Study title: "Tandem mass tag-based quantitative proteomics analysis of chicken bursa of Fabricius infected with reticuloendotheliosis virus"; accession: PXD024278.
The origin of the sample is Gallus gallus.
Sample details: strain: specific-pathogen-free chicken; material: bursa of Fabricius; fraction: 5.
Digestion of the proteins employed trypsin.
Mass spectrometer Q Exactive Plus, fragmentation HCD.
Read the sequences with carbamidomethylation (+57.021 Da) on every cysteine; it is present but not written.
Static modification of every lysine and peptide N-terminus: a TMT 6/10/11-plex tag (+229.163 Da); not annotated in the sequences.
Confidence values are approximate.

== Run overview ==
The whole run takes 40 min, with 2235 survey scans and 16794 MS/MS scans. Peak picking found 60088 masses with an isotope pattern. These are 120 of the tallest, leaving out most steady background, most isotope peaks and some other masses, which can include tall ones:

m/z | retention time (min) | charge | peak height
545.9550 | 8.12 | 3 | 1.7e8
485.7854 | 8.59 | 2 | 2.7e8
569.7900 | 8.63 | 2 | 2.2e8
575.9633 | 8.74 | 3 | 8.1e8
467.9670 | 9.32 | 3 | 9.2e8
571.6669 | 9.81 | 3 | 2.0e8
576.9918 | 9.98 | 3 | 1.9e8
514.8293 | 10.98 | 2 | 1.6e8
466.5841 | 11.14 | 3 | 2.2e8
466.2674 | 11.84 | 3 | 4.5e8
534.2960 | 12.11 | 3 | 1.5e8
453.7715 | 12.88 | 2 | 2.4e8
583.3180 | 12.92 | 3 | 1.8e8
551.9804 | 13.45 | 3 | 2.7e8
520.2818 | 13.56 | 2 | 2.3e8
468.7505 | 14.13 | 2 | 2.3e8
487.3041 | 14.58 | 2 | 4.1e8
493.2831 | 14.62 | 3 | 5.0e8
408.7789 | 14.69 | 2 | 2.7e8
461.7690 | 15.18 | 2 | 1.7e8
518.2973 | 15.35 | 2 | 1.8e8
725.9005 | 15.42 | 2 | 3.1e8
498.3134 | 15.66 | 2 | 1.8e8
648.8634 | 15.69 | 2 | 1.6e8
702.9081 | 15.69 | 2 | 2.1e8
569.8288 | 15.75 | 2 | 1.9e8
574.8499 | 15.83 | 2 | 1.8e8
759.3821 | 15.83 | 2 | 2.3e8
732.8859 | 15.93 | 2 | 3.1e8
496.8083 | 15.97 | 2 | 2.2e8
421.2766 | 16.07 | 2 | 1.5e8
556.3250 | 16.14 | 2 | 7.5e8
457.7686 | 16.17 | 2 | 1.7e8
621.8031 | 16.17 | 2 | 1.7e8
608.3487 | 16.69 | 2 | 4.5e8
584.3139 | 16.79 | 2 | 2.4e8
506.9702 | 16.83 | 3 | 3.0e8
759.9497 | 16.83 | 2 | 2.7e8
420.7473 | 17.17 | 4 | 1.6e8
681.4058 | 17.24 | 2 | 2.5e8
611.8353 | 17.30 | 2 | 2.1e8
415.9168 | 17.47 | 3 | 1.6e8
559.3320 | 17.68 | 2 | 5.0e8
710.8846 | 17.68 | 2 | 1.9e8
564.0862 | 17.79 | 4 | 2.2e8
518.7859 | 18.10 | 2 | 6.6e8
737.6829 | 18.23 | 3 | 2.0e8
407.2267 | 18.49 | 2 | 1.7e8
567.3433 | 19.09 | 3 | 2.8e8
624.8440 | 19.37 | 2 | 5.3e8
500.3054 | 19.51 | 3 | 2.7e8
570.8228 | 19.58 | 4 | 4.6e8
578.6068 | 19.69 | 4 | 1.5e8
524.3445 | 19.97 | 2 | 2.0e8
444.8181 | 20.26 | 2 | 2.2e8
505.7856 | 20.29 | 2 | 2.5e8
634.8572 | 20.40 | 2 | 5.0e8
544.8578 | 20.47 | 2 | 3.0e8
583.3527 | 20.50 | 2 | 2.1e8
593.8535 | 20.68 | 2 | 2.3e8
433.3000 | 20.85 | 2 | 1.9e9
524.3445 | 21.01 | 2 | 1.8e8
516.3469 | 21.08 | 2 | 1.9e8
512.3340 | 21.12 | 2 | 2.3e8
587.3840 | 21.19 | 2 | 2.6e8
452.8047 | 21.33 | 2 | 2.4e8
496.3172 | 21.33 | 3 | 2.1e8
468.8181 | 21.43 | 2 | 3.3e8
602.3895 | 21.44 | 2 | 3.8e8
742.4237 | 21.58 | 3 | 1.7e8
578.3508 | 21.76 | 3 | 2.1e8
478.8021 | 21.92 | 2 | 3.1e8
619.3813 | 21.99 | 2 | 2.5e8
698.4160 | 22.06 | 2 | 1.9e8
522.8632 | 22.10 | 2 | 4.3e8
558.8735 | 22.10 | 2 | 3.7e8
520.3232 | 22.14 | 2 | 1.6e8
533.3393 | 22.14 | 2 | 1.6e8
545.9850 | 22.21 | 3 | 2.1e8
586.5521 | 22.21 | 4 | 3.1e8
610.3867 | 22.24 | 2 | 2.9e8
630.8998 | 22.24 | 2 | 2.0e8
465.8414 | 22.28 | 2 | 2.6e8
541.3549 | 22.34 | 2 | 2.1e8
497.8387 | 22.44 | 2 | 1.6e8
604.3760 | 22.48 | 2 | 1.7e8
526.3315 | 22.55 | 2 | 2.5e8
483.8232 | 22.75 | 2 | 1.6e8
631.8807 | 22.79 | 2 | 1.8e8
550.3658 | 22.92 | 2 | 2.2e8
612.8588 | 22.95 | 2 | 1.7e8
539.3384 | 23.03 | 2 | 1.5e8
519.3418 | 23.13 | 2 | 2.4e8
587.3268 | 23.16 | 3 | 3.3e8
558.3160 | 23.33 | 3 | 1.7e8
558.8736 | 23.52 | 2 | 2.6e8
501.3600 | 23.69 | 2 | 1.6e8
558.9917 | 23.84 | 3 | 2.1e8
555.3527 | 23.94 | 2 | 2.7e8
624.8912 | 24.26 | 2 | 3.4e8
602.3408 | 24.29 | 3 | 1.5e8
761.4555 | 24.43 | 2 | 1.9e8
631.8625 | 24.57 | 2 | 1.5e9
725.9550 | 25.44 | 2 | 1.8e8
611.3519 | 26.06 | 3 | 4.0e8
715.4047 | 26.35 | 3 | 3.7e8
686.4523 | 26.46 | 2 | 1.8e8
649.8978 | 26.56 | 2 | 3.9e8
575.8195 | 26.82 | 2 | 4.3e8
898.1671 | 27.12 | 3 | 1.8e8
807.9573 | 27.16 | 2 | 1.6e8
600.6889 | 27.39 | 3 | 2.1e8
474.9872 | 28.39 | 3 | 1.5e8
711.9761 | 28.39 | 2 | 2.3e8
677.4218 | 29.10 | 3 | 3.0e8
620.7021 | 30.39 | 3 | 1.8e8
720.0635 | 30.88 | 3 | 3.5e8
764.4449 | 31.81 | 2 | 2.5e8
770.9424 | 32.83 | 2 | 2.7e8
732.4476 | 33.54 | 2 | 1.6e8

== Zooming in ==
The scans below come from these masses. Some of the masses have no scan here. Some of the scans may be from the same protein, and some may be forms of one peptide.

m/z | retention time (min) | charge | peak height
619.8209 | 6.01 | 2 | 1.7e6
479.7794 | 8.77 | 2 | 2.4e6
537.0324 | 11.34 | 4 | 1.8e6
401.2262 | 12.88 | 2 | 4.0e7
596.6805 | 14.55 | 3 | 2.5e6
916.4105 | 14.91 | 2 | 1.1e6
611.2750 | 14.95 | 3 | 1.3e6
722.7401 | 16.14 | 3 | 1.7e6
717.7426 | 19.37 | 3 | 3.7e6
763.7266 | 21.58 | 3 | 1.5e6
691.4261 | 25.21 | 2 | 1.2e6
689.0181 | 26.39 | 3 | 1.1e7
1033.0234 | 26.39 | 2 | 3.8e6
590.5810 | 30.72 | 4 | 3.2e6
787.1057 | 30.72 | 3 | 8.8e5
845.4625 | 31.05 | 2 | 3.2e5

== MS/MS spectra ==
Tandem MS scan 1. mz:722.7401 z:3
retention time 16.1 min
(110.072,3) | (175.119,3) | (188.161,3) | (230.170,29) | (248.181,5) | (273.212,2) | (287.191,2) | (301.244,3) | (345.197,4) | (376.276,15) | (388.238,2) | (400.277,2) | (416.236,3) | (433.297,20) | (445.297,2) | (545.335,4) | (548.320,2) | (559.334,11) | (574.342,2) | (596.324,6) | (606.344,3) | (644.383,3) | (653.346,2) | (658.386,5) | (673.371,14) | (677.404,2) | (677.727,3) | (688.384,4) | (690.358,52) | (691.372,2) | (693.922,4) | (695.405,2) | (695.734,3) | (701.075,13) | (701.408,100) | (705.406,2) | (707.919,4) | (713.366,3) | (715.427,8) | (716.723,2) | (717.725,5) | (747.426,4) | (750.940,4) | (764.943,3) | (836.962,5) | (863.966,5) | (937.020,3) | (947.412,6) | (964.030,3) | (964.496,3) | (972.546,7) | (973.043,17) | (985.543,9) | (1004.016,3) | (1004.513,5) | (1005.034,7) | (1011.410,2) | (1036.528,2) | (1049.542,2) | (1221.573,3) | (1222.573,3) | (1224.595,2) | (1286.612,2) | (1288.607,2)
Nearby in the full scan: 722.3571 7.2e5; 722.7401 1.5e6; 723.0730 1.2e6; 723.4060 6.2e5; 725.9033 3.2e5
Proposed sequence: GLSADSKPTVNM(ox)DK
Est. probability: 90%
Not ruled out: none close
Peak annotations:
m/z 230.170: whole tag
m/z 287.191: b1
m/z 376.276: y1
m/z 400.277: b2
m/z 559.334: b7^2
m/z 574.342: y3-64
m/z 658.386: b9^2
m/z 673.371: b5
m/z 688.384: y4-64
m/z 701.408: precursor-64^3
m/z 707.919: b10^2
m/z 715.427: y9-64^2
m/z 747.426: y9^2
m/z 764.943: b11^2
m/z 1049.542: y7

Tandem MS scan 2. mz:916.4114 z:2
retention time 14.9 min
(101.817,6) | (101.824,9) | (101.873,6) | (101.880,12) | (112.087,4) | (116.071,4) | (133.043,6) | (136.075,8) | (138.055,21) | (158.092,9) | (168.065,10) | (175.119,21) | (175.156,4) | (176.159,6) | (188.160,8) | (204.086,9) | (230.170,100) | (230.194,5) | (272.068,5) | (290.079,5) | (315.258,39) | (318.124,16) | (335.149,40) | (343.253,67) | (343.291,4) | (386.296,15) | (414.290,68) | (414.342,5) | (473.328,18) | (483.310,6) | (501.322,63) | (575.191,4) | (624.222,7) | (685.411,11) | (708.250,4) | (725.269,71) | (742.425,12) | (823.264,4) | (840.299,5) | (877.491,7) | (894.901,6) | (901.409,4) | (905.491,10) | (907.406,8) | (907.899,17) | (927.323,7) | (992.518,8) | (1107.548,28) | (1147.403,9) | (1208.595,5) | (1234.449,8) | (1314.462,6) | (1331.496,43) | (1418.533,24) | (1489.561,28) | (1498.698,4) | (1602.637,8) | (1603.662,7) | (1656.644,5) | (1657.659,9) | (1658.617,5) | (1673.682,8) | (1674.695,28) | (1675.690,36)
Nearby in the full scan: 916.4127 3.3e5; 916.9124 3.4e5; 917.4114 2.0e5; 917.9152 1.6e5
Proposed sequence: LASPSGYSDTCECR
Est. probability: 99%
Not ruled out: none close
Peak annotations:
m/z 112.087: imm R-17
m/z 133.043: imm C(cam)
m/z 136.075: imm Y
m/z 158.092: y1-17
m/z 175.119: y1
m/z 230.170: whole tag
m/z 272.068: internal-CE-18
m/z 290.079: internal-CE
m/z 315.258: a1
m/z 318.124: y2-17
m/z 335.149: y2
m/z 343.253: b1
m/z 386.296: a2
m/z 414.290: b2
m/z 473.328: a3
m/z 483.310: b3-18
m/z 501.322: b3
m/z 624.222: y4
m/z 685.411: b5
m/z 708.250: y5-17
m/z 725.269: y5
m/z 742.425: b6
m/z 823.264: y6-17
m/z 840.299: y6
m/z 877.491: a7
m/z 905.491: b7
m/z 907.406: precursor-18^2
m/z 907.899: precursor-17^2
m/z 927.323: y7
m/z 992.518: b8
m/z 1107.548: b9
m/z 1147.403: y9
m/z 1208.595: b10
m/z 1234.449: y10
m/z 1314.462: y11-17
m/z 1331.496: y11
m/z 1418.533: y12
m/z 1489.561: y13

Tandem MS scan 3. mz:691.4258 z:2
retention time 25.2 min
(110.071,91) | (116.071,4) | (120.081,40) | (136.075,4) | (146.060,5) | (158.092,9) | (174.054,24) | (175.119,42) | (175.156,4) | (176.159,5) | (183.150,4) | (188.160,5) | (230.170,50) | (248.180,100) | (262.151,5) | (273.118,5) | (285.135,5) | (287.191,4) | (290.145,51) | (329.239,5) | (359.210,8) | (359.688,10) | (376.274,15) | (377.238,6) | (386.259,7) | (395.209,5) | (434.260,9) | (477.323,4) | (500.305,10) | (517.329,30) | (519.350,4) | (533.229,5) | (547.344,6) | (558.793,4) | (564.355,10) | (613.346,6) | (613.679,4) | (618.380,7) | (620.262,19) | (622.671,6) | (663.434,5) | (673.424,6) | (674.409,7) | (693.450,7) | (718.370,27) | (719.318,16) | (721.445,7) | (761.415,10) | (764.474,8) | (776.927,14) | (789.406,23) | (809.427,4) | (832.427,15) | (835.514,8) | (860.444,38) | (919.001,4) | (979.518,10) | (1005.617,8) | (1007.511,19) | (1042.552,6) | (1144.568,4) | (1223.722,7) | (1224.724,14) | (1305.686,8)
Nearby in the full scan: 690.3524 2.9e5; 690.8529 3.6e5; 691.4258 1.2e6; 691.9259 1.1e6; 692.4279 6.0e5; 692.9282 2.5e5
Proposed sequence: FGLATVSTK
Est. probability: 90%
Not ruled out: none close
Peak annotations:
m/z 120.081: imm F
m/z 230.170: whole tag
m/z 376.274: y1
m/z 377.238: b1
m/z 434.260: b2
m/z 477.323: y2
m/z 519.350: a3
m/z 547.344: b3
m/z 564.355: y3
m/z 618.380: b4
m/z 764.474: y5
m/z 835.514: y6
m/z 1005.617: y8

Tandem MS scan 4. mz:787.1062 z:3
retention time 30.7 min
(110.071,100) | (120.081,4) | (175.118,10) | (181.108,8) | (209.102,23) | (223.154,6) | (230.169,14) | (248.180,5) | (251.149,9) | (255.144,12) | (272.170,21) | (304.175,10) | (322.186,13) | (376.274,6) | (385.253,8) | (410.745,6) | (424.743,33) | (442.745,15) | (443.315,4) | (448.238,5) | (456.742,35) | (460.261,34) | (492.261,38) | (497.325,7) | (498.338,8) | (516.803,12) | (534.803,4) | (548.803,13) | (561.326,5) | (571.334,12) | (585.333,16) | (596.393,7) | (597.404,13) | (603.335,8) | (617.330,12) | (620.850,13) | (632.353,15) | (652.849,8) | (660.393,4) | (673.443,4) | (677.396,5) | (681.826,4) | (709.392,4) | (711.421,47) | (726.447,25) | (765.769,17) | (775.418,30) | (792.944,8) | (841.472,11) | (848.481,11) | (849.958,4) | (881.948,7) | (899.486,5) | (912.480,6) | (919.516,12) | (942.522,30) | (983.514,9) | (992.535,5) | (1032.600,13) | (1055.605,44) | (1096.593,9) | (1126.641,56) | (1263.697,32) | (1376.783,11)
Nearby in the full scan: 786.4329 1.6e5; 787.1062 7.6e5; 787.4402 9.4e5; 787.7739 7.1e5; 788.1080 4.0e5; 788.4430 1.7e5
Proposed sequence: M(ox)AIVDHALHALTDEVIIPR
Est. probability: 99%
Not ruled out: none close
Peak annotations:
m/z 110.071: imm H
m/z 175.118: y1
m/z 181.108: internal-HA-28
m/z 209.102: internal-HA
m/z 223.154: internal-LH-28
m/z 230.169: whole tag
m/z 251.149: internal-LH
m/z 255.144: y2-17
m/z 272.170: y2
m/z 322.186: internal-HAL
m/z 385.253: y3
m/z 448.238: b2
m/z 456.742: b6^2
m/z 492.261: b7^2
m/z 497.325: b3-64
m/z 498.338: y4
m/z 548.803: b8^2
m/z 561.326: b3
m/z 596.393: b4-64
m/z 597.404: y5
m/z 617.330: b9^2
m/z 632.353: y11^2
m/z 652.849: b10^2
m/z 660.393: b4
m/z 709.392: b11^2
m/z 711.421: b5-64
m/z 726.447: y6
m/z 765.769: precursor-64^3
m/z 775.418: b5
m/z 792.944: y14^2
m/z 841.472: y7
m/z 848.481: b6-64
m/z 881.948: b14^2
m/z 912.480: b6
m/z 919.516: b7-64
m/z 942.522: y8
m/z 983.514: b7
m/z 1032.600: b8-64
m/z 1055.605: y9
m/z 1096.593: b8
m/z 1126.641: y10
m/z 1263.697: y11
m/z 1376.783: y12

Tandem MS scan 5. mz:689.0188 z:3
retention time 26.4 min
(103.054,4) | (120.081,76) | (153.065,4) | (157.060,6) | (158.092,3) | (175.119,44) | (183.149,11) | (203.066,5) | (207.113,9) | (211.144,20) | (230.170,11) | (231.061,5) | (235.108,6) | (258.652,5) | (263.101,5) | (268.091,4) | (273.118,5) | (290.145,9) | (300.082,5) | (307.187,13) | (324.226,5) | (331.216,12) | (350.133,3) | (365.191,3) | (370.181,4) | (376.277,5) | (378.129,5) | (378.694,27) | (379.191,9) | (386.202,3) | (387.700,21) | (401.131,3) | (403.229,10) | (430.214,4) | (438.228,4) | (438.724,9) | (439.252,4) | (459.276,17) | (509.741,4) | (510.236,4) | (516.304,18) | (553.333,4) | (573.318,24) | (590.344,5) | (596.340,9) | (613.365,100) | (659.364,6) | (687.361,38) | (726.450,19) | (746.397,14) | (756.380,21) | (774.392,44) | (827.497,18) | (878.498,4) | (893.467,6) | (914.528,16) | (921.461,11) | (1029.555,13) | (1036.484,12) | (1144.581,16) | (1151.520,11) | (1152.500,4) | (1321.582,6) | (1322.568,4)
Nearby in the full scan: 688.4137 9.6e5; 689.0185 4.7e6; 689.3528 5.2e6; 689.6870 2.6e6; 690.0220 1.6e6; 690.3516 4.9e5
Proposed sequence: TQGGNSFDDSTLPLIDR
Est. probability: 99%
Not ruled out: none close
Peak annotations:
m/z 120.081: imm F
m/z 158.092: y1-17
m/z 175.119: y1
m/z 183.149: internal-LP-28
m/z 203.066: internal-DS
m/z 207.113: internal-SF-28
m/z 211.144: internal-LP
m/z 230.170: whole tag
m/z 231.061: internal-DD
m/z 235.108: internal-SF
m/z 263.101: internal-FD
m/z 273.118: y2-17
m/z 290.145: y2
m/z 307.187: y5^2
m/z 324.226: internal-LPL
m/z 331.216: b1
m/z 350.133: internal-SFD
m/z 378.129: internal-FDD
m/z 386.202: y3-17
m/z 403.229: y3
m/z 439.252: internal-PLID
m/z 459.276: b2
m/z 573.318: b4
m/z 596.340: y5-17
m/z 613.365: y5
m/z 659.364: a5
m/z 687.361: b5
m/z 726.450: y6
m/z 746.397: a6
m/z 756.380: b6-18
m/z 774.392: b6
m/z 827.497: y7
m/z 893.467: a7
m/z 914.528: y8
m/z 921.461: b7
m/z 1029.555: y9
m/z 1036.484: b8
m/z 1144.581: y10
m/z 1151.520: b9
m/z 1321.582: b11-18
m/z 1322.568: b11-17

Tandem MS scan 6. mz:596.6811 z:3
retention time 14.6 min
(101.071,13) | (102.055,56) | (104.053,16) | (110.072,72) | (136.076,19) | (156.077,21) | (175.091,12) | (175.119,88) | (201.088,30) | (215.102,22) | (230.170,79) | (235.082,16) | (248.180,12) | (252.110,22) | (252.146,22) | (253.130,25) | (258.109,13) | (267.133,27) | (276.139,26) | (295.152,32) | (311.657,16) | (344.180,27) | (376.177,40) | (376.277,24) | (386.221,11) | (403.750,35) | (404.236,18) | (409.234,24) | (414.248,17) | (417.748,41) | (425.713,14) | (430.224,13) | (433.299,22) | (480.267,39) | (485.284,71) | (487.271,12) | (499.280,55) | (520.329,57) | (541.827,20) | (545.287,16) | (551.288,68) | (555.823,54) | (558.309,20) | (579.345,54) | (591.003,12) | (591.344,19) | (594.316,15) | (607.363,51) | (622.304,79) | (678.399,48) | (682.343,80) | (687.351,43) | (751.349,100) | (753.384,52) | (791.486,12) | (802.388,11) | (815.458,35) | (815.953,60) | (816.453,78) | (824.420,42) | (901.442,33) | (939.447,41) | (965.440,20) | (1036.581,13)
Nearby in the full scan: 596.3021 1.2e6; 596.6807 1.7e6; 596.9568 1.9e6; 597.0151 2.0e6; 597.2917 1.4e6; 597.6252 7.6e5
Proposed sequence: KSCYLASGSK
Est. probability: 99%
Not ruled out: none close
Peak annotations:
m/z 136.076: imm Y
m/z 230.170: whole tag
m/z 376.277: y1
m/z 409.234: b3-17^2
m/z 417.748: b3^2
m/z 499.280: b4^2
m/z 520.329: y3
m/z 555.823: b5^2
m/z 591.003: precursor-17^3
m/z 591.344: b6^2
m/z 607.363: y4
m/z 678.399: y5
m/z 791.486: y6

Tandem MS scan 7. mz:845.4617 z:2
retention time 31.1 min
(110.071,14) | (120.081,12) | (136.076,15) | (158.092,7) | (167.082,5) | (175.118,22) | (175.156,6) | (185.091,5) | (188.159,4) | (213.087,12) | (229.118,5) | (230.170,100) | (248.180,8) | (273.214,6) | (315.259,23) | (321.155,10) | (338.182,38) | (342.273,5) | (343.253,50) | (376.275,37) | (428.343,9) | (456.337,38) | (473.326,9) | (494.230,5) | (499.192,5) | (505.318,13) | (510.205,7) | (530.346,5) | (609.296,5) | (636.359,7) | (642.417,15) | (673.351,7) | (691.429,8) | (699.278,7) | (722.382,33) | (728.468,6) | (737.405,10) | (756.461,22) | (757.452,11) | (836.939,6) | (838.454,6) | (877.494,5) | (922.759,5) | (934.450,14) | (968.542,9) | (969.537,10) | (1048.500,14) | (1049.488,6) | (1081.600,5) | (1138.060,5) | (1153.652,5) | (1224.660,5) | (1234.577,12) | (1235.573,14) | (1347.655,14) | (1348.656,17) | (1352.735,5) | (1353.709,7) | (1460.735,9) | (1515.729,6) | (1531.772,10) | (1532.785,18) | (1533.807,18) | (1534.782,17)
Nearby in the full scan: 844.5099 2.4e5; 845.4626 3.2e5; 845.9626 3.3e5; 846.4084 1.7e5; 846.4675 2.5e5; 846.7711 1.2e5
Proposed sequence: LLWNPDIAAEYR
Est. probability: 99%
Not ruled out: none close
Peak annotations:
m/z 136.076: imm Y
m/z 158.092: y1-17
m/z 175.118: y1
m/z 185.091: internal-PD-28
m/z 213.087: internal-PD
m/z 229.118: internal-DI
m/z 230.170: whole tag
m/z 315.259: a1
m/z 321.155: y2-17
m/z 338.182: y2
m/z 343.253: b1
m/z 428.343: a2
m/z 456.337: b2
m/z 609.296: y5
m/z 642.417: b3
m/z 722.382: y6
m/z 728.468: a4
m/z 756.461: b4
m/z 836.939: precursor-17^2
m/z 934.450: y8
m/z 968.542: b6
m/z 969.537: b6 iso1
m/z 1048.500: y9
m/z 1234.577: y10
m/z 1235.573: y10 iso1
m/z 1347.655: y11
m/z 1348.656: y11 iso1
m/z 1352.735: b10

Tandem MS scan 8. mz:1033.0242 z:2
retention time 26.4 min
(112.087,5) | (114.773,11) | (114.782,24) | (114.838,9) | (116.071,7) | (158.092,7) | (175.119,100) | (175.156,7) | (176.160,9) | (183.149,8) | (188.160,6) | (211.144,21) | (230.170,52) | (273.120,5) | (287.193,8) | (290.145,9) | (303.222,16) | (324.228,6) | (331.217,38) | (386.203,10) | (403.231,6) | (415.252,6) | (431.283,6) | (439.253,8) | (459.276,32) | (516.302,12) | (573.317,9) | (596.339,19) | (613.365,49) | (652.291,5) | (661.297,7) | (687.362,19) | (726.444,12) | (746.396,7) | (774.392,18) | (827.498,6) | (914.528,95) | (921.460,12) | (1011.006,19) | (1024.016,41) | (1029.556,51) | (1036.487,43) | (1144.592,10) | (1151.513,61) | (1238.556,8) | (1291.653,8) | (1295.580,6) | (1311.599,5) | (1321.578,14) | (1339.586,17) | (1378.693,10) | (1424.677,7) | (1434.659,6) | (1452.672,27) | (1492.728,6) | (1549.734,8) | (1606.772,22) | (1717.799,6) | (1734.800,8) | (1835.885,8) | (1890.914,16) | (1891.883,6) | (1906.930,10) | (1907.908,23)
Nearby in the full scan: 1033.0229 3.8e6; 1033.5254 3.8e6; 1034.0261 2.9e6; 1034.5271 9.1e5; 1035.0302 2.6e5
Same neutral mass as scan 5, at another charge and at about the same time. The peaks in common include that scan's y2, y3, y5, y6, y7, y8, y9 and y10.
Proposed sequence: TQGGNSFDDSTLPLIDR
Est. probability: 99%
Not ruled out: none close
Peak annotations:
m/z 112.087: imm R-17
m/z 158.092: y1-17
m/z 175.119: y1
m/z 183.149: internal-LP-28
m/z 211.144: internal-LP
m/z 230.170: whole tag
m/z 273.120: y2-17
m/z 290.145: y2
m/z 303.222: a1
m/z 324.228: internal-LPL
m/z 331.217: b1
m/z 386.203: y3-17
m/z 403.231: y3
m/z 431.283: a2
m/z 439.253: internal-PLID
m/z 459.276: b2
m/z 516.302: b3
m/z 573.317: b4
m/z 596.339: y5-17
m/z 613.365: y5
m/z 687.362: b5
m/z 726.444: y6
m/z 746.396: a6
m/z 774.392: b6
m/z 827.498: y7
m/z 914.528: y8
m/z 921.460: b7
m/z 1024.016: precursor-18^2
m/z 1029.556: y9
m/z 1036.487: b8
m/z 1144.592: y10
m/z 1151.513: b9
m/z 1238.556: b10
m/z 1291.653: y11
m/z 1311.599: a11
m/z 1321.578: b11-18
m/z 1339.586: b11
m/z 1378.693: y12
m/z 1424.677: a12
m/z 1434.659: b12-18
m/z 1452.672: b12
m/z 1492.728: y13
m/z 1549.734: b13
m/z 1606.772: y15
m/z 1717.799: y16-17
m/z 1890.914: b16

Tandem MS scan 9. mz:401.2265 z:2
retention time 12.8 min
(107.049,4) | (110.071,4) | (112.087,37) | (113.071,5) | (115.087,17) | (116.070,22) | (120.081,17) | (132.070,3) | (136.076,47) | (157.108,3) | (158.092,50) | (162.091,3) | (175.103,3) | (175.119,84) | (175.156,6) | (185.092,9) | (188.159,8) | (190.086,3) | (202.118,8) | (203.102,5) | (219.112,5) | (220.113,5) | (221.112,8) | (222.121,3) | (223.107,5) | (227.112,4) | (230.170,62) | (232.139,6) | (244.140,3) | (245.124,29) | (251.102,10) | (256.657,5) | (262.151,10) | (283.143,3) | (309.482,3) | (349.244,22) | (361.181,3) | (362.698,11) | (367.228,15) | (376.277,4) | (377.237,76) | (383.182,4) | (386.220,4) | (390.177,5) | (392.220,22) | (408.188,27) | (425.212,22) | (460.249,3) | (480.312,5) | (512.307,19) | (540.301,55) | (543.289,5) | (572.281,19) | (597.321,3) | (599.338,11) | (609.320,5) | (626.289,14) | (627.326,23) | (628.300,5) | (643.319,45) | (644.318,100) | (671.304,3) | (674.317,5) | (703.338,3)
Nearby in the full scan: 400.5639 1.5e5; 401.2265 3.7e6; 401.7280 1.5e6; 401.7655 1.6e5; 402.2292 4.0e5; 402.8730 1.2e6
Proposed sequence: not identified

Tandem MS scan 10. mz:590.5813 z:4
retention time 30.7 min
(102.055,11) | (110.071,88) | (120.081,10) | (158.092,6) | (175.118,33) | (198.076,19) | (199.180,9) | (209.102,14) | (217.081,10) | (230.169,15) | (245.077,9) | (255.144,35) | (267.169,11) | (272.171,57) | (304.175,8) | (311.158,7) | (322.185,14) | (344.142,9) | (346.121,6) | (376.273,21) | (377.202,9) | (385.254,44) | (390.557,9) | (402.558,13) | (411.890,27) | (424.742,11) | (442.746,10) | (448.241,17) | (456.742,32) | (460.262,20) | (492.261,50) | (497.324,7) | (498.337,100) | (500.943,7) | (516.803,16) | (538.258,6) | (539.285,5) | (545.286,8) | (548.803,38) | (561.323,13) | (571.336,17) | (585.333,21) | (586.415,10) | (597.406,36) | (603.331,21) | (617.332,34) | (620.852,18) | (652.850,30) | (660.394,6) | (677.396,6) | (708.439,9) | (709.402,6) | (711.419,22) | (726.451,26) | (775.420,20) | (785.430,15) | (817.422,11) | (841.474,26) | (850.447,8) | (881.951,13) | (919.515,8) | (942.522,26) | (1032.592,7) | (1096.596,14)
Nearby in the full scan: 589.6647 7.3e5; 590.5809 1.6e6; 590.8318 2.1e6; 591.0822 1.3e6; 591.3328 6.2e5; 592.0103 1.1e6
Same neutral mass as scan 4, at another charge and at about the same time. The peaks in common include scan 4's y1, y2, y3, y4, y5, y6, y7 and y8.
Proposed sequence: M(ox)AIVDHALHALTDEVIIPR
Est. probability: 99%
Not ruled out: none close
Peak annotations:
m/z 102.055: imm E
m/z 110.071: imm H
m/z 158.092: y1-17
m/z 175.118: y1
m/z 209.102: internal-HA
m/z 217.081: internal-TD
m/z 230.169: whole tag
m/z 245.077: internal-DE
m/z 255.144: y2-17
m/z 272.171: y2
m/z 322.185: internal-HAL
m/z 344.142: internal-DEV
m/z 346.121: internal-TDE
m/z 377.202: b1
m/z 385.254: y3
m/z 411.890: b9^3
m/z 448.241: b2
m/z 456.742: b6^2
m/z 492.261: b7^2
m/z 497.324: b3-64
m/z 498.337: y4
m/z 545.286: b13^3
m/z 548.803: b8^2
m/z 561.323: b3
m/z 597.406: y5
m/z 617.332: b9^2
m/z 652.850: b10^2
m/z 660.394: b4
m/z 708.439: y6-18
m/z 711.419: b5-64
m/z 726.451: y6
m/z 775.420: b5
m/z 817.422: b13^2
m/z 841.474: y7
m/z 881.951: b14^2
m/z 919.515: b7-64
m/z 942.522: y8
m/z 1096.596: b8

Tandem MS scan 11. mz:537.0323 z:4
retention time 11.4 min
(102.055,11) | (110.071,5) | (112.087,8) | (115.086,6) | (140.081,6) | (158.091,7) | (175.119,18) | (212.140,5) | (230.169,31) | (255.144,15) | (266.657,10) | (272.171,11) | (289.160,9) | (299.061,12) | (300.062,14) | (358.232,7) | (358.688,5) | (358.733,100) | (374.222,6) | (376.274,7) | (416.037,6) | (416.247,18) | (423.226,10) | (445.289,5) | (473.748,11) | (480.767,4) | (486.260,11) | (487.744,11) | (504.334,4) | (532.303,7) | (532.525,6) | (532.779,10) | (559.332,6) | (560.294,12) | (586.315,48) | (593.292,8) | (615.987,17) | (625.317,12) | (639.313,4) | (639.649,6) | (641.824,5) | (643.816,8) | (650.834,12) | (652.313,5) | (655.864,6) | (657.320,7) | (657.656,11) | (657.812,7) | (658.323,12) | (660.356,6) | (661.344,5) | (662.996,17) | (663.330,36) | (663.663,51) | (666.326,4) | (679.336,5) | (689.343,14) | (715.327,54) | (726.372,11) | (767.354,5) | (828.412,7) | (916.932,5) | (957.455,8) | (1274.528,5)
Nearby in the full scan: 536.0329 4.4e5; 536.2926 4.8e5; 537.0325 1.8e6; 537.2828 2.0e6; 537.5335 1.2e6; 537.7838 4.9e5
Proposed sequence: SGWEREPNEDSKPR
Est. probability: 99%
Not ruled out: none close
Peak annotations:
m/z 102.055: imm E
m/z 112.087: imm R-17
m/z 158.091: y1-17
m/z 175.119: y1
m/z 230.169: whole tag
m/z 255.144: y2-17
m/z 272.171: y2
m/z 358.733: y4^2
m/z 374.222: b2
m/z 416.247: y5^2
m/z 423.226: b5^2
m/z 480.767: y6^2
m/z 486.260: y10^3
m/z 487.744: b6^2
m/z 532.303: a3
m/z 532.525: precursor-18^4
m/z 532.779: precursor-17^4
m/z 586.315: y8^2
m/z 593.292: b8^2
m/z 625.317: b12^3
m/z 641.824: y9-18^2
m/z 650.834: y9^2
m/z 657.812: b9^2
m/z 661.344: a4
m/z 689.343: b4
m/z 715.327: b10^2
m/z 828.412: b5-17
m/z 957.455: b6-17

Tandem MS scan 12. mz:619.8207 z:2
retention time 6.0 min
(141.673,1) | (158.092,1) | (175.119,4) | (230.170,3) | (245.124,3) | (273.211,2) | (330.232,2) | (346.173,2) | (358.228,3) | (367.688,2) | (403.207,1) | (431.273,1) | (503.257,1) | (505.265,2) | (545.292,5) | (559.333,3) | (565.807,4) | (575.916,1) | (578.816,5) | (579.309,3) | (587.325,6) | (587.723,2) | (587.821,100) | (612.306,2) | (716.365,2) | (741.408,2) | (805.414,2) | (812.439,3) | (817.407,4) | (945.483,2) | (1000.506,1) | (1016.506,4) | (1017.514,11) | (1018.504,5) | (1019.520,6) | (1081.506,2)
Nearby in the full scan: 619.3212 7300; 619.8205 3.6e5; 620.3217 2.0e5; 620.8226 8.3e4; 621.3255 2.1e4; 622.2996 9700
Proposed sequence: no reliable match

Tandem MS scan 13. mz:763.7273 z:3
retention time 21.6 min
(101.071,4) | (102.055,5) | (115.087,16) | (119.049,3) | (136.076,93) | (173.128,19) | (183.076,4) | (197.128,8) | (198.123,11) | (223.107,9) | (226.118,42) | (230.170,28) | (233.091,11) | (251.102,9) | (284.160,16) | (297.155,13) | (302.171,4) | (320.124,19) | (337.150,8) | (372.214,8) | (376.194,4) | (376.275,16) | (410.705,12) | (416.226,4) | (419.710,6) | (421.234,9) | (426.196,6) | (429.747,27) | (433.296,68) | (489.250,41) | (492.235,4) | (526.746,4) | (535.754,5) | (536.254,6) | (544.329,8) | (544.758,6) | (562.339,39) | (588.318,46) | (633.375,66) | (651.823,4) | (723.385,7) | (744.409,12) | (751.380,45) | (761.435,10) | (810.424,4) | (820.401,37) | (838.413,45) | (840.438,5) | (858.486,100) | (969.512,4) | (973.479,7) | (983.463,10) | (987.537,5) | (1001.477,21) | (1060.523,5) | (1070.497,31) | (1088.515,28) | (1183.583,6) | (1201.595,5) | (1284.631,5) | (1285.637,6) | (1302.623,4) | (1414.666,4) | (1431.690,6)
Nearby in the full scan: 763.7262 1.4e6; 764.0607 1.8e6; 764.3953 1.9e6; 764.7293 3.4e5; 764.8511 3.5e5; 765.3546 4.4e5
Proposed sequence: SGDVYSYSITEPQAEGK
Est. probability: 99%
Not ruled out: none close
Peak annotations:
m/z 101.071: imm Q
m/z 102.055: imm E
m/z 136.076: imm Y
m/z 198.123: internal-PQ-28
m/z 223.107: internal-YS-28
m/z 226.118: internal-PQ
m/z 230.170: whole tag
m/z 233.091: internal-YS-18
m/z 251.102: internal-YS
m/z 284.160: internal-SIT-18
m/z 297.155: internal-PQA
m/z 302.171: internal-SIT
m/z 372.214: y5-18^2
m/z 376.275: y1
m/z 421.234: y6-17^2
m/z 426.196: internal-EPQA
m/z 429.747: y6^2
m/z 433.296: y2
m/z 489.250: b3
m/z 544.329: y3-18
m/z 562.339: y3
m/z 588.318: b4
m/z 633.375: y4
m/z 723.385: a5
m/z 744.409: y5-17
m/z 751.380: b5
m/z 761.435: y5
m/z 820.401: b6-18
m/z 838.413: b6
m/z 858.486: y6
m/z 969.512: y7-18
m/z 973.479: a7
m/z 983.463: b7-18
m/z 987.537: y7
m/z 1001.477: b7
m/z 1070.497: b8-18
m/z 1088.515: b8
m/z 1183.583: b9-18
m/z 1201.595: b9
m/z 1284.631: b10-18
m/z 1285.637: b10-18 iso1
m/z 1431.690: b11

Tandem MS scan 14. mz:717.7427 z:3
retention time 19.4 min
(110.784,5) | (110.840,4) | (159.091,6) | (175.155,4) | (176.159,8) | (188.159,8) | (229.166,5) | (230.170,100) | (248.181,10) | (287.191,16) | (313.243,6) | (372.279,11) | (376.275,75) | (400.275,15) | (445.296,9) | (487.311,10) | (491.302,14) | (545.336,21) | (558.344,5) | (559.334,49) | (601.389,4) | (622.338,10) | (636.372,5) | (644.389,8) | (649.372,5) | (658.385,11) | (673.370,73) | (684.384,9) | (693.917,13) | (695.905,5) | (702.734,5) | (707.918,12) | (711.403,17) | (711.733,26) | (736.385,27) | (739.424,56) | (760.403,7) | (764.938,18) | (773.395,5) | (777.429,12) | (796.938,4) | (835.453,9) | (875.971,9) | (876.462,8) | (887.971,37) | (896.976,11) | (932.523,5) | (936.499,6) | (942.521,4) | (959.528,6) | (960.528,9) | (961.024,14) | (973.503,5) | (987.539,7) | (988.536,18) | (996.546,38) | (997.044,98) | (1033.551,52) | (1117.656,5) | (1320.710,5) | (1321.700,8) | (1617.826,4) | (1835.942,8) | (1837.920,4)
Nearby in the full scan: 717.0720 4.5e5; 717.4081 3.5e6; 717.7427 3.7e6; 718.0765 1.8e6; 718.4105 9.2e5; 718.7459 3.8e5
Proposed sequence: GLSADSKPTVNMDK via the M+1 peak
Est. probability: 99%
Not ruled out: none close
Peak annotations:
m/z 230.170: whole tag
m/z 287.191: b1
m/z 372.279: a2
m/z 376.275: y1
m/z 400.275: b2
m/z 445.296: internal-SK
m/z 487.311: b3
m/z 491.302: y2
m/z 558.344: b4
m/z 559.334: b7^2
m/z 622.338: y3
m/z 649.372: b9-18^2
m/z 658.385: b9^2
m/z 673.370: b5
m/z 695.905: y8^2
m/z 707.918: b10^2
m/z 711.403: precursor-18^3
m/z 711.733: precursor-17^3
m/z 736.385: y4
m/z 739.424: y9^2
m/z 760.403: b6
m/z 764.938: b11^2
m/z 796.938: y10^2
m/z 835.453: y5
m/z 875.971: y12^2
m/z 887.971: b13^2
m/z 932.523: y13^2
m/z 936.499: y6
m/z 1033.551: y7
m/z 1117.656: b7

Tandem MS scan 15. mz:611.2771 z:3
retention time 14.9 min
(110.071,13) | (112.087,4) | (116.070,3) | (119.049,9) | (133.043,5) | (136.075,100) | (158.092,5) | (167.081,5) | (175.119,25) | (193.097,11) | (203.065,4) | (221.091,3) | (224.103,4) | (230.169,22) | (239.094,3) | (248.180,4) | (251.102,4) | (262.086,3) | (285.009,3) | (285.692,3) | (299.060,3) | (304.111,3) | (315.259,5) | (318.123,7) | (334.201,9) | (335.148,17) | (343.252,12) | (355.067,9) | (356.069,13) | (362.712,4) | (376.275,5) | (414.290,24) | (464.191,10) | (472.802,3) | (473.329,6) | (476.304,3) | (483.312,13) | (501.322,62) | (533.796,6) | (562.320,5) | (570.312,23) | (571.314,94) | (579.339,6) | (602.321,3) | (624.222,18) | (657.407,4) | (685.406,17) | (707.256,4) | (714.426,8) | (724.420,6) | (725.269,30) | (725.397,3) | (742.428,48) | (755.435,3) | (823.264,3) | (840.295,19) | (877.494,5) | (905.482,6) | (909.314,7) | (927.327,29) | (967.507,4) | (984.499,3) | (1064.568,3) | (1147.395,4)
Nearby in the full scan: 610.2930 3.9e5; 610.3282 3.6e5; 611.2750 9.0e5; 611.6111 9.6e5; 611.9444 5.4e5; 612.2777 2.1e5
Same neutral mass as scan 2, in a different charge state and at about the same time. Shared peaks include that scan's b6, b7, y1, y2, y4, y5, y6 and y7.
Proposed sequence: LASPSGYSDTCECR
Est. probability: 99%
Not ruled out: none close
Peak annotations:
m/z 112.087: imm R-17
m/z 133.043: imm C(cam)
m/z 136.075: imm Y
m/z 158.092: y1-17
m/z 175.119: y1
m/z 193.097: internal-GY-28
m/z 203.065: internal-SD
m/z 221.091: internal-GY
m/z 230.169: whole tag
m/z 251.102: internal-YS
m/z 262.086: internal-TC
m/z 304.111: internal-SDT
m/z 315.259: a1
m/z 318.123: y2-17
m/z 335.148: y2
m/z 343.252: b1
m/z 414.290: b2
m/z 464.191: y3
m/z 473.329: a3
m/z 483.312: b3-18
m/z 501.322: b3
m/z 624.222: y4
m/z 657.407: a5
m/z 685.406: b5
m/z 707.256: y5-18
m/z 724.420: b6-18
m/z 725.269: y5
m/z 742.428: b6
m/z 823.264: y6-17
m/z 840.295: y6
m/z 877.494: a7
m/z 905.482: b7
m/z 909.314: y7-18
m/z 927.327: y7

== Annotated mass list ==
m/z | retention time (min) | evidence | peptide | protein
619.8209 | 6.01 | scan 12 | no label | -
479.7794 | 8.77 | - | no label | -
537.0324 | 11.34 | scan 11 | SGWEREPNEDSKPR | CTNND1
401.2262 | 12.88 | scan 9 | no label | -
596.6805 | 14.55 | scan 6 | KSCYLASGSK | GEMIN5
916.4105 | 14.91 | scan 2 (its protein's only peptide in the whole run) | LASPSGYSDTCECR | DTX2 (rests on one peptide)
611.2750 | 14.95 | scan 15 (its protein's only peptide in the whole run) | LASPSGYSDTCECR | DTX2 (rests on one peptide)
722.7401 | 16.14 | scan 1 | GLSADSKPTVNM(ox)DK | SARNP
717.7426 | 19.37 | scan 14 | GLSADSKPTVNMDK via the M+1 peak | SARNP
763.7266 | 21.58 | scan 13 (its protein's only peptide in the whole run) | SGDVYSYSITEPQAEGK | WDR4 (rests on one peptide)
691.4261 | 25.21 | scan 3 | FGLATVSTK | SARNP
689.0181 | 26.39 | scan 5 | TQGGNSFDDSTLPLIDR | CTNND1
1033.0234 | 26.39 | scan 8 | TQGGNSFDDSTLPLIDR | CTNND1
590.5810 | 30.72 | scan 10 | M(ox)AIVDHALHALTDEVIIPR | CTNND1
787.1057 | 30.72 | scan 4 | M(ox)AIVDHALHALTDEVIIPR | CTNND1
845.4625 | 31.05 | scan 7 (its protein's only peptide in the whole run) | LLWNPDIAAEYR | ASPM (rests on one peptide)

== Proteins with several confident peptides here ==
- Scans 1, 3 and 14: 2 peptides of SAP domain-containing ribonucleoprotein (SARNP, Q5ZLP5). These scans cover residues 127-149 of its 210 residues.
- Scans 4, 5, 8, 10 and 11: 3 peptides of Catenin delta 1 (CTNND1, A0A3Q2U1A5). These scans cover residues 488-520 and 860-876 of its 954 residues.